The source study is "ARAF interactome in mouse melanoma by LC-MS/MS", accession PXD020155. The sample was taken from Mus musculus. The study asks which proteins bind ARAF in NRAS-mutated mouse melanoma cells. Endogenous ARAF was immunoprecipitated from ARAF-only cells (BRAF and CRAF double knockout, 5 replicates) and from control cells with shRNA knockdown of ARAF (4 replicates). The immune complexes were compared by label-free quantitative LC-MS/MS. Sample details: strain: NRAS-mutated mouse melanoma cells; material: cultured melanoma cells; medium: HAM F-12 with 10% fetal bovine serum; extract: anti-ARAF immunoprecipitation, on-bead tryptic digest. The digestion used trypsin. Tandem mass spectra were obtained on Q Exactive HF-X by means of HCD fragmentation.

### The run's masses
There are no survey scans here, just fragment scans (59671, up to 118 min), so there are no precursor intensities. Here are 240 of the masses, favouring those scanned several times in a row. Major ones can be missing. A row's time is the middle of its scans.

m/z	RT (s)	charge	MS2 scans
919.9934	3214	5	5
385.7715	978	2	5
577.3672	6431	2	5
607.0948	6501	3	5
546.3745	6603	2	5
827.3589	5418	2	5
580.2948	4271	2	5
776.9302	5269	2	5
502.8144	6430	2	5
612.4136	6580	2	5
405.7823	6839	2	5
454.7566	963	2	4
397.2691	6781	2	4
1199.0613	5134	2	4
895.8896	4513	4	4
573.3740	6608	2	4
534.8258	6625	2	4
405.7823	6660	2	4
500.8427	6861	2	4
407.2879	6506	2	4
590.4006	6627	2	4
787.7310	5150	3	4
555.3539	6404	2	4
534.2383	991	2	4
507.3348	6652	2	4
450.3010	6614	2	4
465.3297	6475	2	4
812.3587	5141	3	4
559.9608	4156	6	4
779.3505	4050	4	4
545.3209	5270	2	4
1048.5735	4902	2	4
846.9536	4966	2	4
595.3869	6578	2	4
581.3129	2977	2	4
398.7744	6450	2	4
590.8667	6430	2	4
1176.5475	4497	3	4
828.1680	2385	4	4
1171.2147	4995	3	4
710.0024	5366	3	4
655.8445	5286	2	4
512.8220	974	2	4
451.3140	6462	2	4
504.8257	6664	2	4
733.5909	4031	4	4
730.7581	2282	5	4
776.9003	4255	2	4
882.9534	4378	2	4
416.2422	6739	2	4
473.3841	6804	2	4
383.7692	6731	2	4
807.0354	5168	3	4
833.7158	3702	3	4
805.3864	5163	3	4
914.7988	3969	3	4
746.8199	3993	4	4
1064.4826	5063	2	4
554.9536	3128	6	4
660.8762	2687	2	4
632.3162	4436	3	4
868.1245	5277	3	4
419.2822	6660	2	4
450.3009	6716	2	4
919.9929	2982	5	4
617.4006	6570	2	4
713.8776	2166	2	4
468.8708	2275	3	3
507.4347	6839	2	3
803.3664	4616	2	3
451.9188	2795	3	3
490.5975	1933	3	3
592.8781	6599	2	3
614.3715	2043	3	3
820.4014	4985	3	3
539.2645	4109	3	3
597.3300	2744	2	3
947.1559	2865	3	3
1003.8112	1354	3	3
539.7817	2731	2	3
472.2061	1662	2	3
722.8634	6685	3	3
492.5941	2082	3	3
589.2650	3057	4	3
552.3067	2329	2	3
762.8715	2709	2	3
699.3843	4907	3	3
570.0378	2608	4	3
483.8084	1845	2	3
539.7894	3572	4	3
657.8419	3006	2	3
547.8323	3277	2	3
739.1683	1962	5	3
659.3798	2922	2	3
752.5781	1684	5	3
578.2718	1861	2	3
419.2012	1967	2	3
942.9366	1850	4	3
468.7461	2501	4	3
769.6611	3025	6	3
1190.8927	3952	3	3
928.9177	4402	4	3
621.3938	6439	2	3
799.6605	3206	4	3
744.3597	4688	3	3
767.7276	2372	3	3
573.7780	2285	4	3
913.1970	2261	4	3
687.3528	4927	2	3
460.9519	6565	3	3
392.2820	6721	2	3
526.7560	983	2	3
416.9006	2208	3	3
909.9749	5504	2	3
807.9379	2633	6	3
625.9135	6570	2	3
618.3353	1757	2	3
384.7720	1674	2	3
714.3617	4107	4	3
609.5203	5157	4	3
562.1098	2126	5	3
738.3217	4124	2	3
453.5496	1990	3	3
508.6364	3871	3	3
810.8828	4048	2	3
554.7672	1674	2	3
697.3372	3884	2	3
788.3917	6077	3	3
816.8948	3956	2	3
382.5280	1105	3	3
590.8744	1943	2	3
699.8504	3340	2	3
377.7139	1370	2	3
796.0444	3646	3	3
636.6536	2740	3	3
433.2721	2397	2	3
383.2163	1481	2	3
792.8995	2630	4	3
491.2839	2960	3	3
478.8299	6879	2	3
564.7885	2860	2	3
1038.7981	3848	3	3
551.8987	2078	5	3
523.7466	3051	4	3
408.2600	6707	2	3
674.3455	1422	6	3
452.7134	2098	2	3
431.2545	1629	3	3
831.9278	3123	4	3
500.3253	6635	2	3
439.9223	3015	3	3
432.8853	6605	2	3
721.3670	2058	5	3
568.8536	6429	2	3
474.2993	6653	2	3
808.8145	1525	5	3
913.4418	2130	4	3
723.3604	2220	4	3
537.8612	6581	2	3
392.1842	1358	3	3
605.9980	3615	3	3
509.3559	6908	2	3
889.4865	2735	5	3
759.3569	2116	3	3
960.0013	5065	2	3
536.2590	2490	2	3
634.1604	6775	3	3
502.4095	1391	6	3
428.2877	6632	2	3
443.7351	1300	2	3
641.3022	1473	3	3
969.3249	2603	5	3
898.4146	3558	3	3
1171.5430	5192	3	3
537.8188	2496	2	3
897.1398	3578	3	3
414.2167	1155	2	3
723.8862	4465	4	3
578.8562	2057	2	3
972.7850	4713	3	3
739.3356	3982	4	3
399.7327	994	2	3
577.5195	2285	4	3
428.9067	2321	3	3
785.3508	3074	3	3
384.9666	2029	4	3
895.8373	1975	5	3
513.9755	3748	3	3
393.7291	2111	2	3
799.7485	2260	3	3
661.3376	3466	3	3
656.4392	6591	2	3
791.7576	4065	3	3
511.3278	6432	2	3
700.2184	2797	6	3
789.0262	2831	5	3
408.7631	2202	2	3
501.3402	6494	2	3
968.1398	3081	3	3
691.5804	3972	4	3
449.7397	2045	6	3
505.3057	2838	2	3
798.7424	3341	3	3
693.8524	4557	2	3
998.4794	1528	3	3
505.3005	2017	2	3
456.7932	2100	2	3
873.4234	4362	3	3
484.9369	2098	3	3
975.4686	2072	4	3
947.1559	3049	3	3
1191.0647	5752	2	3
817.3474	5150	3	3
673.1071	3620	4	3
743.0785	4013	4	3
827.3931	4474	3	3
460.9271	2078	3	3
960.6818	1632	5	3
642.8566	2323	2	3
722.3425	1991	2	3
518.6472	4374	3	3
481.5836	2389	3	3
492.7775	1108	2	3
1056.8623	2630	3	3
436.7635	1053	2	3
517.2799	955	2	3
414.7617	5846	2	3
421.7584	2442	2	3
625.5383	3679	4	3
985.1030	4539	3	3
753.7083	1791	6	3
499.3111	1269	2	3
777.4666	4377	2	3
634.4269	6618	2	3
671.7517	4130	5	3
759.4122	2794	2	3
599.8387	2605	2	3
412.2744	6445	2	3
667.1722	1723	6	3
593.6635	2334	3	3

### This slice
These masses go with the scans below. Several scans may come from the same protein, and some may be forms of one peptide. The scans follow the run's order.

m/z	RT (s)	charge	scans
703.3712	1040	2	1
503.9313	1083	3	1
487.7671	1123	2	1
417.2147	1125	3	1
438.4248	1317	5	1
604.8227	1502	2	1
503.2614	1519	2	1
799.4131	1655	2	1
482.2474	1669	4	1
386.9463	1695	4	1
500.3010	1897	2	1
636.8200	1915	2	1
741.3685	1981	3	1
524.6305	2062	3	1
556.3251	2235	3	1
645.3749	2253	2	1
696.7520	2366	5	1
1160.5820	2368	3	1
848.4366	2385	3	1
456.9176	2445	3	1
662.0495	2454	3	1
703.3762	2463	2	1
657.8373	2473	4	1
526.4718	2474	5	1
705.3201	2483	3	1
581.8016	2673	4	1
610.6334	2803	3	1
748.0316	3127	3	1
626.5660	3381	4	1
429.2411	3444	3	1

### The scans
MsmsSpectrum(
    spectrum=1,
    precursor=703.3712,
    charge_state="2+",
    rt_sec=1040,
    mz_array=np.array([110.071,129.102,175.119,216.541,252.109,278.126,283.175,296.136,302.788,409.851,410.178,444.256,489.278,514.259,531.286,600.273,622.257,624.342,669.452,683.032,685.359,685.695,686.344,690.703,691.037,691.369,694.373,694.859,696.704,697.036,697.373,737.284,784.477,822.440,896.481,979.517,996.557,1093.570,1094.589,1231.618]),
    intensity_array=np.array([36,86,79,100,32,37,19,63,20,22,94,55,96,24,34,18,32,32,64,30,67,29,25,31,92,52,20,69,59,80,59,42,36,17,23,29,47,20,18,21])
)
Assignment: SAHNPDDIKPRR
ID confidence: confident
Ion assignments:
175.119,y1
669.452,y5
784.477,y6
996.557,y8
296.136,b3
410.178,b4
622.257,b6
737.284,b7
1231.618,b11
1093.570,y9-NH3
278.126,b3-H2O
694.859,precursor-NH3++
110.071,H immonium

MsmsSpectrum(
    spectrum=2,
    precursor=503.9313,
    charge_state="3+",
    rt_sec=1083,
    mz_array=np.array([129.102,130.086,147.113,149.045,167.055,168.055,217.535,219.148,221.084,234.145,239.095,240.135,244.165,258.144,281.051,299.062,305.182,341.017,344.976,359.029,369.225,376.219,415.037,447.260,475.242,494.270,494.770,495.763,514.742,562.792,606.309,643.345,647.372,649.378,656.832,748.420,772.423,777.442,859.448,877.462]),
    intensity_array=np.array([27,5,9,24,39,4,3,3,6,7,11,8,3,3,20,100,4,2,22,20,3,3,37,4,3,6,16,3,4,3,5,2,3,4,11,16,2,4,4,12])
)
Assignment: GSLLDFLKSEEGSK
ID confidence: likely
Ion assignments:
147.113,y1
234.145,y2
877.462,y8
258.144,b3
129.102,y1-H2O
130.086,y1-NH3
859.448,y8-H2O
240.135,b3-H2O
Probably co-isolated: KETSLAAASK (2+), giving y3 305.182, y4 376.219, y7 647.372, y8 748.420, b8 772.423

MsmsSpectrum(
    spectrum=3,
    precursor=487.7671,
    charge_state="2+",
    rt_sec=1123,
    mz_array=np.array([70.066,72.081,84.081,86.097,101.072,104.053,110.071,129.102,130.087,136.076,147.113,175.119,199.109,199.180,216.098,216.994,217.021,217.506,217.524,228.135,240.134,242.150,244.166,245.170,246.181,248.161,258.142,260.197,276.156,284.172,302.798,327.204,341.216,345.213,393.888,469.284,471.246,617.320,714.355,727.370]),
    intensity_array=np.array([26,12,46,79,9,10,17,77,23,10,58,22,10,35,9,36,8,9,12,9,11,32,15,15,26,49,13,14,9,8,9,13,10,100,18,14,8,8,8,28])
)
Assignment: TKQTGNPTK
ID confidence: possible
Ion assignments:
147.113,y1
248.161,y2
345.213,y3
617.320,y6
727.370,b7
129.102,y1-H2O
130.087,y1-NH3
327.204,y3-H2O
70.066,P immonium
84.081,K-NH3 immonium
101.072,Q immonium

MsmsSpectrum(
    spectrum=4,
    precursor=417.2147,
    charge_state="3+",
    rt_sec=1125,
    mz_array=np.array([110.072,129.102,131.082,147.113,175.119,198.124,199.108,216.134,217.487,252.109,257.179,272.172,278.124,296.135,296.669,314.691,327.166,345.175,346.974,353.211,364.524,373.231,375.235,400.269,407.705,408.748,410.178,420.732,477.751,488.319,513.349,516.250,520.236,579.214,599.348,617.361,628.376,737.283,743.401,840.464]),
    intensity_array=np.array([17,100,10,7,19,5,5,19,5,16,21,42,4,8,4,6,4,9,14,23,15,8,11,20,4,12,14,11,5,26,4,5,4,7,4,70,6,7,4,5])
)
Compared with scan 1, the neutral mass is about 156.11 Da lighter. The peaks in common include scan 1's b3, b4, b7 and y1. Shifted by that mass: that scan's y5 to 513.349 (y4 here), y6 to 628.376 (y5 here), y8 to 840.464 (y7 here).
Assignment: SAHNPDDIKPR
ID confidence: confident
Ion assignments:
175.119,y1
272.172,y2
400.269,y3
513.349,y4
257.179,y4++
628.376,y5
314.691,y5++
743.401,y6
840.464,y7
420.732,y7++
477.751,y8++
364.524,y9+++
296.135,b3
410.178,b4
737.283,b7
278.124,b3-H2O
131.082,a2
110.072,H immonium

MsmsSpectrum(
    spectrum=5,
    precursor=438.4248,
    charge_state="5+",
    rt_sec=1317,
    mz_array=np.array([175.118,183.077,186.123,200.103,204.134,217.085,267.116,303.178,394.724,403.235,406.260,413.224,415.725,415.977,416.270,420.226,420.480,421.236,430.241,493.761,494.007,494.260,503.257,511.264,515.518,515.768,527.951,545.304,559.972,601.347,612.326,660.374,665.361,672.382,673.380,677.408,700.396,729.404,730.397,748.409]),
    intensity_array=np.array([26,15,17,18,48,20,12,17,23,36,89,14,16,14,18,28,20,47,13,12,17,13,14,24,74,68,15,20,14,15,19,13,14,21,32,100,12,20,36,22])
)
Assignment: [Acetyl]-SSGAGSRRPREPPEHELQR
ID confidence: probable
Ion assignments:
175.118,y1
303.178,y2
545.304,y4
503.257,y8++
217.085,b2
494.260,y8-H2O++

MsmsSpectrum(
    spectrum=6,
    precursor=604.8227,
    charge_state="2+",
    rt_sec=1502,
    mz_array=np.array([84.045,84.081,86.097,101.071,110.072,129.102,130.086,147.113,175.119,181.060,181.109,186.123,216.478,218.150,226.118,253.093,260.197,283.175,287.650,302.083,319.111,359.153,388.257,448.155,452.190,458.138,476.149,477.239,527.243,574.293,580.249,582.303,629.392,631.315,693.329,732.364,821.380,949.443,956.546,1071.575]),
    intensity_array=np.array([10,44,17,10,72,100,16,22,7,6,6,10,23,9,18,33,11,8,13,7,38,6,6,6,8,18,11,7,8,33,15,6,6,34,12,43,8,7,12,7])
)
Assignment: HDAQQLQQLK
ID confidence: confident
Ion assignments:
147.113,y1
260.197,y2
388.257,y3
629.392,y5
956.546,y8
1071.575,y9
253.093,b2
452.190,b4
580.249,b5
693.329,b6
821.380,b7
949.443,b8
129.102,y1-H2O
130.086,y1-NH3
84.045,Q-NH3 immonium
84.081,K-NH3 immonium
86.097,L/I immonium
101.071,Q immonium
110.072,H immonium

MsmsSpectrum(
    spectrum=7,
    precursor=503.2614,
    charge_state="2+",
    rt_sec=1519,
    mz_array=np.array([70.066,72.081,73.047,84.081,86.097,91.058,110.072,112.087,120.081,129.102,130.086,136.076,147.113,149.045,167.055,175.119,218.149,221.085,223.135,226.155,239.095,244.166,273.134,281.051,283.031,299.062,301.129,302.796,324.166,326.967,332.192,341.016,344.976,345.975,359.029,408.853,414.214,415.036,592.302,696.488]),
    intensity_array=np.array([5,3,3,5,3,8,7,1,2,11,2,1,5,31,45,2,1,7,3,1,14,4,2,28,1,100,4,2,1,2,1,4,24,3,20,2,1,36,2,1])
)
Assignment: HYIPYNAK
ID confidence: probable
Ion assignments:
147.113,y1
218.149,y2
332.192,y3
592.302,y5
301.129,b2
414.214,b3
129.102,y1-H2O
130.086,y1-NH3
273.134,a2
70.066,P immonium
84.081,K-NH3 immonium
86.097,L/I immonium
110.072,H immonium
136.076,Y immonium

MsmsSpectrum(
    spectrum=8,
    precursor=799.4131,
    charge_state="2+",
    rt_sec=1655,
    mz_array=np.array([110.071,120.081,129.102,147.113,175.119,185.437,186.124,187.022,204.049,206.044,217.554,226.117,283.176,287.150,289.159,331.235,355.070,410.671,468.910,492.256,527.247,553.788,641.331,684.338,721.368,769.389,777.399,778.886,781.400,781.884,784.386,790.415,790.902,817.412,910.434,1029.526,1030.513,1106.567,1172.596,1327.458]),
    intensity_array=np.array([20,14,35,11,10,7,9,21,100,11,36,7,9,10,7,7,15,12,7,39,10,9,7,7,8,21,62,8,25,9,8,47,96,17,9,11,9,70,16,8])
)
Assignment: TSFRPVEVAGQHGGR
ID confidence: probable
Ion assignments:
175.119,y1
289.159,y3
781.400,y8
910.434,y9
1106.567,y11
553.788,y11++
492.256,b4
817.412,b7
1172.596,b11
790.415,precursor-H2O++
790.902,precursor-NH3++
110.071,H immonium
120.081,F immonium

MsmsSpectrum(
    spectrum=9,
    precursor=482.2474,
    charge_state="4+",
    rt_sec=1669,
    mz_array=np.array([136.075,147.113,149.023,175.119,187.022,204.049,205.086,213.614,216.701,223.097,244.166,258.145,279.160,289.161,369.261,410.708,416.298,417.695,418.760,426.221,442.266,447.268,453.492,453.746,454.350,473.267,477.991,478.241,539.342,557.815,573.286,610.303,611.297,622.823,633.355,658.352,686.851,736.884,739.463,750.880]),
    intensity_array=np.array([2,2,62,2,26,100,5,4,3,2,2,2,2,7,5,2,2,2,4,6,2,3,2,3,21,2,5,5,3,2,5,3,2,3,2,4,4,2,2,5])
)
Assignment: DGRTSFRPVEVAGQHGGR
ID confidence: probable
Ion assignments:
175.119,y1
289.161,y3
426.221,y4
213.614,y4++
611.297,y6
453.492,y17++++
410.708,b7++
573.286,b10++
622.823,b11++
686.851,b13++
750.880,b14++
477.991,precursor-NH3++++
453.746,y17++++ 13C
478.241,precursor-NH3++++ 13C

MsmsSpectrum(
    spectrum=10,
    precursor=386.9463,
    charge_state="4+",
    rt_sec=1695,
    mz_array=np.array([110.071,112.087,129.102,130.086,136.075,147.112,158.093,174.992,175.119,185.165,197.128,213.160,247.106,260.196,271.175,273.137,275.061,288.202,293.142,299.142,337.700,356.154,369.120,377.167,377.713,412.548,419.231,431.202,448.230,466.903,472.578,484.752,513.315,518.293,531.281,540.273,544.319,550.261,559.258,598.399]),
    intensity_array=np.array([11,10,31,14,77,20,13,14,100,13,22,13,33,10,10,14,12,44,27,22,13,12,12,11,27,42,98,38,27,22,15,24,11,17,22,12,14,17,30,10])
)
Assignment: EYRQMYRTEIR
ID confidence: confident
Ion assignments:
175.119,y1
288.202,y2
518.293,y4
337.700,y5++
419.231,y6++
484.752,y7++
472.578,y10+++
158.093,y1-NH3
271.175,y2-NH3
540.273,y8-NH3++
431.202,b3-H2O
559.258,b4-H2O
448.230,internal YRQ
550.261,internal YRTE
112.087,R-NH3 immonium
136.075,Y immonium

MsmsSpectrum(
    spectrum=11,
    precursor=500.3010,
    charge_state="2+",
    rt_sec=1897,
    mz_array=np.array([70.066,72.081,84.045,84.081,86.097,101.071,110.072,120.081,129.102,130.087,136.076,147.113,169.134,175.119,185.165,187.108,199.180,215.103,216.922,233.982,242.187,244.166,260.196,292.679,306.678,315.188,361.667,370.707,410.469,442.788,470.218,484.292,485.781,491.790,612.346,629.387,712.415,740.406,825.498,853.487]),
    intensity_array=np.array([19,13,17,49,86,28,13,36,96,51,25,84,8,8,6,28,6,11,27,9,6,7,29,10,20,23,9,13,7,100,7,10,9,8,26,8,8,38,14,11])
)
Assignment: DVRIQQLK
ID confidence: confident
Ion assignments:
147.113,y1
260.196,y2
629.387,y5
442.788,y7++
215.103,b2
484.292,b4
612.346,b5
306.678,b5++
740.406,b6
370.707,b6++
853.487,b7
129.102,y1-H2O
130.087,y1-NH3
242.187,y2-H2O
187.108,a2
712.415,a6
825.498,a7
491.790,precursor-NH3++
72.081,V immonium
84.045,Q-NH3 immonium
84.081,K-NH3 immonium
86.097,L/I immonium
101.071,Q immonium

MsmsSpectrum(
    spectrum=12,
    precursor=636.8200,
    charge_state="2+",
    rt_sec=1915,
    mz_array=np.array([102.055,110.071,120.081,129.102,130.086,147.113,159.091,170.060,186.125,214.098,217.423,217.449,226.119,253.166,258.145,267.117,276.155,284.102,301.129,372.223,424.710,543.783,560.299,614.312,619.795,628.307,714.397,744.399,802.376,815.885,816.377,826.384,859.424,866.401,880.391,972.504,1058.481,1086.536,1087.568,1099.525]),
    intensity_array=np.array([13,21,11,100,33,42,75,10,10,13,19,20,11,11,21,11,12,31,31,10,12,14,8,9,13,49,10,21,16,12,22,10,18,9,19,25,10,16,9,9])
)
Assignment: WNLDSREPQK
ID confidence: confident
Ion assignments:
147.113,y1
372.223,y3
744.399,y6
859.424,y7
972.504,y8
1086.536,y9
543.783,y9++
301.129,b2
129.102,y1-H2O
130.086,y1-NH3
258.145,y2-NH3
284.102,b2-NH3
628.307,precursor-NH3++
226.119,internal PQ
102.055,E immonium
159.091,W immonium

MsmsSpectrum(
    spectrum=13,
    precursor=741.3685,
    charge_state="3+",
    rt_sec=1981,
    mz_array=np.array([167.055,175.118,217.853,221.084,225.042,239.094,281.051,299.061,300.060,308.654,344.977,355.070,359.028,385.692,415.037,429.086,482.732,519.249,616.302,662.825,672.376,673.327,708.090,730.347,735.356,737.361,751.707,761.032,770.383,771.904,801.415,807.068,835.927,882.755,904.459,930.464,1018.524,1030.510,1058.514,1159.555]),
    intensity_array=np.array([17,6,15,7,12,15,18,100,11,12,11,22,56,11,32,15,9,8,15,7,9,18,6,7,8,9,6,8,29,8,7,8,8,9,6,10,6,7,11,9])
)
Assignment: ADLDHQRQVTQEEGQQLAR
ID confidence: confident
Ion assignments:
175.118,y1
672.376,y6
801.415,y7
930.464,y8
1058.514,y9
1159.555,y10
771.904,y13++
835.927,y14++
904.459,y15++
1018.524,y17++
482.732,b8++
735.356,precursor-H2O+++

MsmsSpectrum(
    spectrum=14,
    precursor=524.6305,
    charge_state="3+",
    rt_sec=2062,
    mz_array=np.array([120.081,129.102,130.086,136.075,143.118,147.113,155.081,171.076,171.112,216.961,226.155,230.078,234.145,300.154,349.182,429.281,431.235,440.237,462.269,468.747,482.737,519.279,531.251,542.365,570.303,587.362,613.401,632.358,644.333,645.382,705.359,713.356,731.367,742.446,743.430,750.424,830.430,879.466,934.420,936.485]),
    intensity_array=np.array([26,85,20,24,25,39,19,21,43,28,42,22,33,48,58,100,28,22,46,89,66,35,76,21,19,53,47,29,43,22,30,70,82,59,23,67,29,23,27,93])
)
Assignment: RGTTDLSVEALPKGK
ID confidence: confident
Ion assignments:
147.113,y1
429.281,y4
542.365,y5
613.401,y6
742.446,y7
531.251,b5
644.333,b6
731.367,b7
830.430,b8
129.102,y1-H2O
130.086,y1-NH3
713.356,b7-H2O
300.154,internal VEA

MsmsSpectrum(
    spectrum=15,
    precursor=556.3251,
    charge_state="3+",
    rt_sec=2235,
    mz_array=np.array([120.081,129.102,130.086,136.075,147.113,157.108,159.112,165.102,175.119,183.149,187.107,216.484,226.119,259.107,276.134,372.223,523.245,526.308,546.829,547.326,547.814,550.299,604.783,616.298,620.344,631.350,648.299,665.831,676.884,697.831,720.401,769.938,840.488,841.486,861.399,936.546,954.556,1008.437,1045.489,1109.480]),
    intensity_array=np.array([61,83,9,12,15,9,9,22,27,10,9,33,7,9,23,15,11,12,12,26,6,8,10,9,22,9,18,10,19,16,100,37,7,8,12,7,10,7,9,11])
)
Assignment: KVSLGEGRPPVLTASR
ID confidence: confident
Ion assignments:
175.119,y1
547.326,y5
372.223,y7++
840.488,y8
620.344,y12++
676.884,y13++
720.401,y14++
769.938,y15++
157.108,y1-H2O

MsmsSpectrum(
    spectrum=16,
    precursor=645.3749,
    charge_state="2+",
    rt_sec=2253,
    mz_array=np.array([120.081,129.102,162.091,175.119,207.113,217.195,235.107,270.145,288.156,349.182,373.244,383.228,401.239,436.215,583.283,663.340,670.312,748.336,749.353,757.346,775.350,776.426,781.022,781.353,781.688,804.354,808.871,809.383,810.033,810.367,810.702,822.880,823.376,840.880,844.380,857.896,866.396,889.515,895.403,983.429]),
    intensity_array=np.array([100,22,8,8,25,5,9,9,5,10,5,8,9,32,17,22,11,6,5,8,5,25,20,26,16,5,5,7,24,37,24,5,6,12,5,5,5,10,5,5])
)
Assignment: LSSLIIGSSKER
ID confidence: probable
Ion assignments:
175.119,y1
663.340,y6
776.426,y7
889.515,y8
288.156,b3
401.239,b4
270.145,b3-H2O
383.228,b4-H2O
373.244,a4

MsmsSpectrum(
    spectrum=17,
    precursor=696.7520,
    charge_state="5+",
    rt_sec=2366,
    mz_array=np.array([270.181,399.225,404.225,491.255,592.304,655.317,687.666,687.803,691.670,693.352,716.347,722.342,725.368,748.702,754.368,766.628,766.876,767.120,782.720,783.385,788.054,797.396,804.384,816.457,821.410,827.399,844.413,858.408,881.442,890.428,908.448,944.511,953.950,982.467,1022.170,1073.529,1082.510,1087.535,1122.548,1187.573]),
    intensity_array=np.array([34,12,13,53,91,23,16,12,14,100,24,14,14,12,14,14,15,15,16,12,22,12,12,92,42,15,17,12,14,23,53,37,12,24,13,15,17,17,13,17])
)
Assignment: VVAEPQAQRVQEGKDSSHLMNGPISQTTSQTR
ID confidence: probable
Ion assignments:
404.225,y3
491.255,y4
592.304,y5
693.352,y6
821.410,y7
908.448,y8
270.181,b3
399.225,b4
788.054,b22+++
804.384,y7-NH3
890.428,y8-H2O
827.399,y15-NH3++
1087.535,b20-NH3++

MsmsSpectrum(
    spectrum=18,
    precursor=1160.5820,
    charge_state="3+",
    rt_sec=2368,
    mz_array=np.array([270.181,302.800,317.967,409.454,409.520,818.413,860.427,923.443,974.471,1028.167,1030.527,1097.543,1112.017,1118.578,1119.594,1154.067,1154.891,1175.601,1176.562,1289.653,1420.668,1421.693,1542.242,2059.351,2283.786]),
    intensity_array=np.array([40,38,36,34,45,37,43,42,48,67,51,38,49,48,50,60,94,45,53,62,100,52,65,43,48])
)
Assignment: VVAEPQAQRVQEGKDSSHLMNGPISQTTSQTR
ID confidence: possible
Ion assignments:
1118.578,y10
1175.601,y11
1289.653,y12
1420.668,y13
270.181,b3
818.413,b15++
1030.527,b19++
1154.891,precursor-NH3+++

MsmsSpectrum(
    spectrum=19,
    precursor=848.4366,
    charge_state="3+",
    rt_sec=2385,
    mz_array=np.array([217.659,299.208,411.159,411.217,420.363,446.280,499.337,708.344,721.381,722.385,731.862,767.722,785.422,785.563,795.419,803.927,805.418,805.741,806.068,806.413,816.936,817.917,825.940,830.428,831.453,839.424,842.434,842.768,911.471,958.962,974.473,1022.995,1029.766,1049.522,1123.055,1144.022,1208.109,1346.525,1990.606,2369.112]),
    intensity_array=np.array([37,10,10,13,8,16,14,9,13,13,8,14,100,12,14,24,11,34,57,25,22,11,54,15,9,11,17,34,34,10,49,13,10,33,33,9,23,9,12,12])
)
Assignment: KGLFFEHDLRGQTQEEEVRPK
ID confidence: probable
Ion assignments:
499.337,y4
785.422,y13++
911.471,y15++
1049.522,y17++
1123.055,y18++
1208.109,y20++
805.741,y20+++
299.208,b3
446.280,b4
722.385,b6
974.473,b8
1022.995,b17++
842.434,precursor-H2O+++
842.768,precursor-NH3+++

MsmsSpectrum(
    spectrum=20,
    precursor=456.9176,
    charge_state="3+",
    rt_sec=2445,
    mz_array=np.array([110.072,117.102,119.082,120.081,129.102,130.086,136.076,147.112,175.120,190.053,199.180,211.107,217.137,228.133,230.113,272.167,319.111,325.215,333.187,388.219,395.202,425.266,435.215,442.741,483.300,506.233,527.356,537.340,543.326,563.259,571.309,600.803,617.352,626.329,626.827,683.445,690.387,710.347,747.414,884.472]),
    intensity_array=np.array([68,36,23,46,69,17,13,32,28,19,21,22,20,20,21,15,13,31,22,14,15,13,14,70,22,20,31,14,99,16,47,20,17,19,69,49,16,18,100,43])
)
Assignment: VQGTVHGFPISAR
ID confidence: confident
Ion assignments:
175.120,y1
333.187,y3
543.326,y5
272.167,y5++
690.387,y6
747.414,y7
884.472,y8
442.741,y8++
571.309,y11++
228.133,b2
626.329,y12-H2O++
626.827,y12-NH3++
211.107,b2-NH3
395.202,internal GTVH
110.072,H immonium
120.081,F immonium

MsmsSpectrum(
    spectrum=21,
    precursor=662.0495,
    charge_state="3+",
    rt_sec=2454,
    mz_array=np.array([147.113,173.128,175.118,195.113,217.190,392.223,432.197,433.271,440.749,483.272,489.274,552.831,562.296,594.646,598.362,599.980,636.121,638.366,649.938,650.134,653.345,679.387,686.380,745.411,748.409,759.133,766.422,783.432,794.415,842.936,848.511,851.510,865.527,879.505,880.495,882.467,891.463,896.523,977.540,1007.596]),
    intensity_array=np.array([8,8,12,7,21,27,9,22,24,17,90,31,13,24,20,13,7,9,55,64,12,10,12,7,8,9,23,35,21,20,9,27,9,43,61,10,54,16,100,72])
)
Assignment: RTPQPVSIKPPPPEVVSR
ID confidence: confident
Ion assignments:
175.118,y1
686.380,y6
783.432,y7
392.223,y7++
880.495,y8
440.749,y8++
977.540,y9
489.274,y9++
483.272,b4
679.387,b6
766.422,b7
879.505,b8
1007.596,b9
552.831,b10++
748.409,b7-H2O
896.523,b17-H2O++
851.510,a8
195.113,internal PP

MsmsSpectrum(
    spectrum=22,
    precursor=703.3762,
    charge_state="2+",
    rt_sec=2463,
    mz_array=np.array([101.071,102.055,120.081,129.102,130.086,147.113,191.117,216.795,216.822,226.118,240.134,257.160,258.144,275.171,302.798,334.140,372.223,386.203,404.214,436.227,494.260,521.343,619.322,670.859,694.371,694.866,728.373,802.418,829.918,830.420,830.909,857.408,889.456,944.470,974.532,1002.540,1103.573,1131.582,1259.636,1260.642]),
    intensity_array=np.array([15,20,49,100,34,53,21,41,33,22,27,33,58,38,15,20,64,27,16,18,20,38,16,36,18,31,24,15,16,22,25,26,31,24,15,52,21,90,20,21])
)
Assignment: SSWRVVSSIEQK
ID confidence: probable
Ion assignments:
147.113,y1
275.171,y2
404.214,y3
802.418,b7
889.456,b8
1002.540,b9
1131.582,b10
1259.636,b11
129.102,y1-H2O
130.086,y1-NH3
257.160,y2-H2O
258.144,y2-NH3
386.203,y3-H2O
436.227,b8-H2O++
694.371,precursor-H2O++
694.866,precursor-NH3++
101.071,Q immonium
102.055,E immonium
1260.642,b11 13C

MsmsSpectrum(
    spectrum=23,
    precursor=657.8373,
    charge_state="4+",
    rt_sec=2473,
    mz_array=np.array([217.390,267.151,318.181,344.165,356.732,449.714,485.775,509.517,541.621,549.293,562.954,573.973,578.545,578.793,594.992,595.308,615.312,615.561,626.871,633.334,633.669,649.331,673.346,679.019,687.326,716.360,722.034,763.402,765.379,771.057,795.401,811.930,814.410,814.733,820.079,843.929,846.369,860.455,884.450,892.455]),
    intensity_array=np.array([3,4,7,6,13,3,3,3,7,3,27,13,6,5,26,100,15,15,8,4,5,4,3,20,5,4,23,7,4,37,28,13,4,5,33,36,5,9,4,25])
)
Assignment: GLFFEHDLRGQTQEEEVRPKGR
ID confidence: probable
Ion assignments:
356.732,y6++
485.775,y8++
594.992,y15+++
633.334,y16+++
679.019,y17+++
722.034,y18+++
771.057,y19+++
578.545,y19++++
820.079,y20+++
615.312,y20++++
318.181,b3
765.379,b13++
578.793,y19++++ 13C
615.561,y20++++ 13C
633.669,y16+++ 13C

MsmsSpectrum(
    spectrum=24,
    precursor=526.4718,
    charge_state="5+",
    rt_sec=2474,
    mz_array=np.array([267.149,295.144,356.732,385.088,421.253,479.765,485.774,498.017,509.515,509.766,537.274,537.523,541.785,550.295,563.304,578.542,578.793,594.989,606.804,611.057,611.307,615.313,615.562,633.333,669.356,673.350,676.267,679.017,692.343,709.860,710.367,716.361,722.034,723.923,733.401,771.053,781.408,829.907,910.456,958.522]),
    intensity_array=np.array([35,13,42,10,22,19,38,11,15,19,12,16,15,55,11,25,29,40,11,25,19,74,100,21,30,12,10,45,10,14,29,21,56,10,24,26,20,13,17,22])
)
The same neutral mass as scan 23, at another charge and at about the same time. The peaks in common include that scan's y6++, y8++, y15+++, y16+++, y17+++, y18+++ and y19+++.
Assignment: GLFFEHDLRGQTQEEEVRPKGR
ID confidence: probable
Ion assignments:
356.732,y6++
421.253,y7++
485.774,y8++
550.295,y9++
594.989,y15+++
633.333,y16+++
679.017,y17+++
722.034,y18+++
771.053,y19+++
541.785,y9-NH3++
692.343,b12-H2O++
537.274,internal LFFE

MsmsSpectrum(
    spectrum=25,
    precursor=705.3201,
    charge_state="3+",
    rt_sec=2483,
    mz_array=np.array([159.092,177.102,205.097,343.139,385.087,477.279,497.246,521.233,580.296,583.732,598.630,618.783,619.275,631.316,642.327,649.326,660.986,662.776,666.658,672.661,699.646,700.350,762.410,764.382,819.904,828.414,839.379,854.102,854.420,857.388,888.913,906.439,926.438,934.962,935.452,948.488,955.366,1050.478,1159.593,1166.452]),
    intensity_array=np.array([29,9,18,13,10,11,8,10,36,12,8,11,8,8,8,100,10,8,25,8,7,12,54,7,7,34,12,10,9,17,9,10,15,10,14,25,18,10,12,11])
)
Assignment: FGSS[Phospho]PQRDPNWIGDRSSK
ID confidence: likely
Runners-up: FGS[Phospho]SPQRDPNWIGDRSSK (unlikely)
These differ only in where the modification sits.
Ion assignments for the first candidate:
477.279,y4
649.326,y6
762.410,y7
948.488,y8
1159.593,y10
580.296,y10++
828.414,y14++
205.097,b2
955.366,b8
1166.452,b10
583.732,b10++
631.316,y6-H2O
819.904,y14-NH3++
906.439,y16-H3PO4++
857.388,b8-H3PO4
177.102,a2
672.661,precursor-H3PO4+++
699.646,precursor-NH3+++
497.246,internal PQRD
159.092,W immonium

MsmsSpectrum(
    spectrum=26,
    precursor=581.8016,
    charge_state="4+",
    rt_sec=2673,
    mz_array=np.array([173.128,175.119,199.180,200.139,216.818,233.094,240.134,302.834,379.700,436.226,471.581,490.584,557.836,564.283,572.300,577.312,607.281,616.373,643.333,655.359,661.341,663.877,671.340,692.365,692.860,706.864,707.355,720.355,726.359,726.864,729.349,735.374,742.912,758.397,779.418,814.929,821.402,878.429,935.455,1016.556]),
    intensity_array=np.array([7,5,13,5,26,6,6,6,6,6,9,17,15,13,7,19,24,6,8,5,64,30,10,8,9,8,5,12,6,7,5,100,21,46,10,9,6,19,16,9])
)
Assignment: ELRGVPNHIHMGAGPPPQFNR
ID confidence: confident
Ion assignments:
175.119,y1
436.226,y3
564.283,y4
661.341,y5
758.397,y6
379.700,y6++
1016.556,b9
577.312,b10++
671.340,b12++
706.864,b13++
471.581,b13+++
735.374,b14++
490.584,b14+++
726.359,b14-H2O++
726.864,b14-NH3++

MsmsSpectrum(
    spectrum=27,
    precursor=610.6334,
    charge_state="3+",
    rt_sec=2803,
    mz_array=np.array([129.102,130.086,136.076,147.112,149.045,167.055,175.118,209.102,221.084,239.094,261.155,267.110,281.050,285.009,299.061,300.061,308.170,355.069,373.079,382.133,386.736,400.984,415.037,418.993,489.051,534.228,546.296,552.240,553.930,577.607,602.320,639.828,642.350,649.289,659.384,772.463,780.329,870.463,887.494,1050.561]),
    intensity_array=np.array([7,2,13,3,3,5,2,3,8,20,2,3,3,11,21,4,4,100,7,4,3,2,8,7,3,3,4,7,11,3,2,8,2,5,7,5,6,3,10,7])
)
Assignment: VAHEDPMYDIIRENK
ID confidence: confident
Ion assignments:
147.112,y1
261.155,y2
546.296,y4
659.384,y5
772.463,y6
386.736,y6++
887.494,y7
1050.561,y8
639.828,y10++
553.930,y13+++
577.607,y14+++
308.170,b3
552.240,b5
649.289,b6
780.329,b7
129.102,y1-H2O
130.086,y1-NH3
642.350,y5-NH3
870.463,y7-NH3
534.228,b5-H2O
382.133,internal HED
136.076,Y immonium

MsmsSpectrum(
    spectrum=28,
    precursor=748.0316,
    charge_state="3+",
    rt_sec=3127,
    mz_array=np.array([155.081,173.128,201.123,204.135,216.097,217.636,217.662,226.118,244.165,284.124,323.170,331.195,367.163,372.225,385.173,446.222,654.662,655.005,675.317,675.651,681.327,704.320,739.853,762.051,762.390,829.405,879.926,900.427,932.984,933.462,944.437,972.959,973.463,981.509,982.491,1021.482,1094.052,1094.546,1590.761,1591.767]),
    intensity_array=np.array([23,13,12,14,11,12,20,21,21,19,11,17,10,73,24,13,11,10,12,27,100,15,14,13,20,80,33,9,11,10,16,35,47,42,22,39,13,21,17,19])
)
Assignment: LSPGETPEESLRLAGSGDDSPK
ID confidence: probable
Ion assignments:
244.165,y2
331.195,y3
446.222,y4
829.405,y16++
879.926,y17++
944.437,y18++
972.959,y19++
1021.482,y20++
681.327,y20+++
201.123,b2
173.128,a2
216.097,internal AGS
284.124,internal PGE
385.173,internal PGET
973.463,y19++ 13C

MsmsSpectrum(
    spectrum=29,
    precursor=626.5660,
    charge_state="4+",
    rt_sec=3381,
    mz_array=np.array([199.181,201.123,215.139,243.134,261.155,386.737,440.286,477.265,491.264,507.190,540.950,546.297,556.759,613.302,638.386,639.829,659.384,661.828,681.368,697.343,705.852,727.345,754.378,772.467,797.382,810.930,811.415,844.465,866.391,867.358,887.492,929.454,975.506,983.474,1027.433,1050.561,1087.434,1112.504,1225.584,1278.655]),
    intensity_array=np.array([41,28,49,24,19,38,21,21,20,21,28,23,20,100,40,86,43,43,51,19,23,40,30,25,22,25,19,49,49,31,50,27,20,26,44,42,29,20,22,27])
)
Compared with scan 27, this peptide measures about 673.36 Da heavier. Recurring here: that scan's y2, y4, y5, y6, y6++, y7, y8 and y10++. Moved by the same mass: scan 27's b5 to 1225.584 (b10 here).
Assignment: LEQFRVAHEDPMYDIIRENK
ID confidence: confident
Ion assignments:
261.155,y2
546.297,y4
659.384,y5
772.467,y6
386.737,y6++
887.492,y7
1050.561,y8
1278.655,y10
639.829,y10++
697.343,y11++
754.378,y18+++
797.382,y19+++
243.134,b2
844.465,b7
491.264,b8++
1225.584,b10
613.302,b10++
661.828,b11++
727.345,b12++
866.391,b14++
215.139,a2
507.190,internal DPMY

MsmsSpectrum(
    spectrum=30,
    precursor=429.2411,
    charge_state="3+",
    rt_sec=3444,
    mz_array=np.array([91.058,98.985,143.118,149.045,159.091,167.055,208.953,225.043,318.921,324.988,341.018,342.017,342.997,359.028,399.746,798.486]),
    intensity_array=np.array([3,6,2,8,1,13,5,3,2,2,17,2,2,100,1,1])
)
Assignment: GLWMPLGREVK
ID confidence: possible
Ion assignments:
798.486,y7
399.746,y7++
143.118,a2
159.091,W immonium

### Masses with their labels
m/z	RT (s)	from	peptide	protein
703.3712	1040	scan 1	SAHNPDDIKPRR	Casc3
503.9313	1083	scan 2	GSLLDFLKSEEGSK (uncertain)	-
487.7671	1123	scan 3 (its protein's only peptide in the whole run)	TKQTGNPTK (uncertain)	Pcyox1, if the peptide is right (rests on one peptide)
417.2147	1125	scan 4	SAHNPDDIKPR	Casc3
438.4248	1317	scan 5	[Acetyl]-SSGAGSRRPREPPEHELQR	rp9
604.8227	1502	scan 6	HDAQQLQQLK	rp9
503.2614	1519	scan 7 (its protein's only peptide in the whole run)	HYIPYNAK	Gulp1 (rests on one peptide)
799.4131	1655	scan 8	TSFRPVEVAGQHGGR	Casc3
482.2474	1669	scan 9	DGRTSFRPVEVAGQHGGR	Casc3
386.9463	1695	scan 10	EYRQMYRTEIR	Rpl7
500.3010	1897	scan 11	DVRIQQLK	rp9
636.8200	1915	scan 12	WNLDSREPQK	Ppp1r18
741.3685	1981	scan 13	ADLDHQRQVTQEEGQQLAR	Rras2
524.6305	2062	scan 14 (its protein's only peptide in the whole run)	RGTTDLSVEALPKGK	Esf1 (rests on one peptide)
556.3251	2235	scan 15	KVSLGEGRPPVLTASR	Armc8
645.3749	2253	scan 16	LSSLIIGSSKER	Larp4b
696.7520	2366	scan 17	VVAEPQAQRVQEGKDSSHLMNGPISQTTSQTR	Larp4b
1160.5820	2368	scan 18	VVAEPQAQRVQEGKDSSHLMNGPISQTTSQTR (uncertain)	Larp4b, if the peptide is right
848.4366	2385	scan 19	KGLFFEHDLRGQTQEEEVRPK	Casc3
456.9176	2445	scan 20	VQGTVHGFPISAR	Ranbp10
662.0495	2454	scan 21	RTPQPVSIKPPPPEVVSR	Casc3
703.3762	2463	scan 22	SSWRVVSSIEQK	Ywhaz
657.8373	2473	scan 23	GLFFEHDLRGQTQEEEVRPKGR	Casc3
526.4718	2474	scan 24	GLFFEHDLRGQTQEEEVRPKGR	Casc3
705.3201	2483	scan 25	FGSS[Phospho]PQRDPNWIGDRSSK (site uncertain)	Casc3
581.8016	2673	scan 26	ELRGVPNHIHMGAGPPPQFNR	Casc3
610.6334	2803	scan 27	VAHEDPMYDIIRENK	rp9
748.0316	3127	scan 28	LSPGETPEESLRLAGSGDDSPK	Ppp1r18
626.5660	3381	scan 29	LEQFRVAHEDPMYDIIRENK	rp9
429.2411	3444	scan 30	GLWMPLGREVK (uncertain)	rp9, if the peptide is right

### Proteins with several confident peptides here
- Scans 1, 4, 8, 9, 19, 21, 23, 24, 25 and 26: 9 peptides of Protein CASC3 (Casc3, Q8K3W3). These scans cover residues 182-204, 243-254, 260-277, 318-335, 483-503 and 678-695 of its 698 residues.
- Scans 5, 6, 11, 27 and 29: 5 peptides of Retinitis pigmentosa 9 protein homolog (rp9, P97762). These scans cover residues 2-20, 29-38, 122-141 and 146-153 of its 213 residues. Scan 30 may belong here too.
- Scans 12 and 28: 2 peptides of Phostensin (Ppp1r18, Q8BQ30). These scans cover residues 193-214 and 241-250 of its 594 residues.
- Scans 16 and 17: 2 peptides of La-related protein 4B (Larp4b, Q6A0A2). These scans cover residues 9-40 and 556-567 of its 741 residues. Scan 18 may belong here too.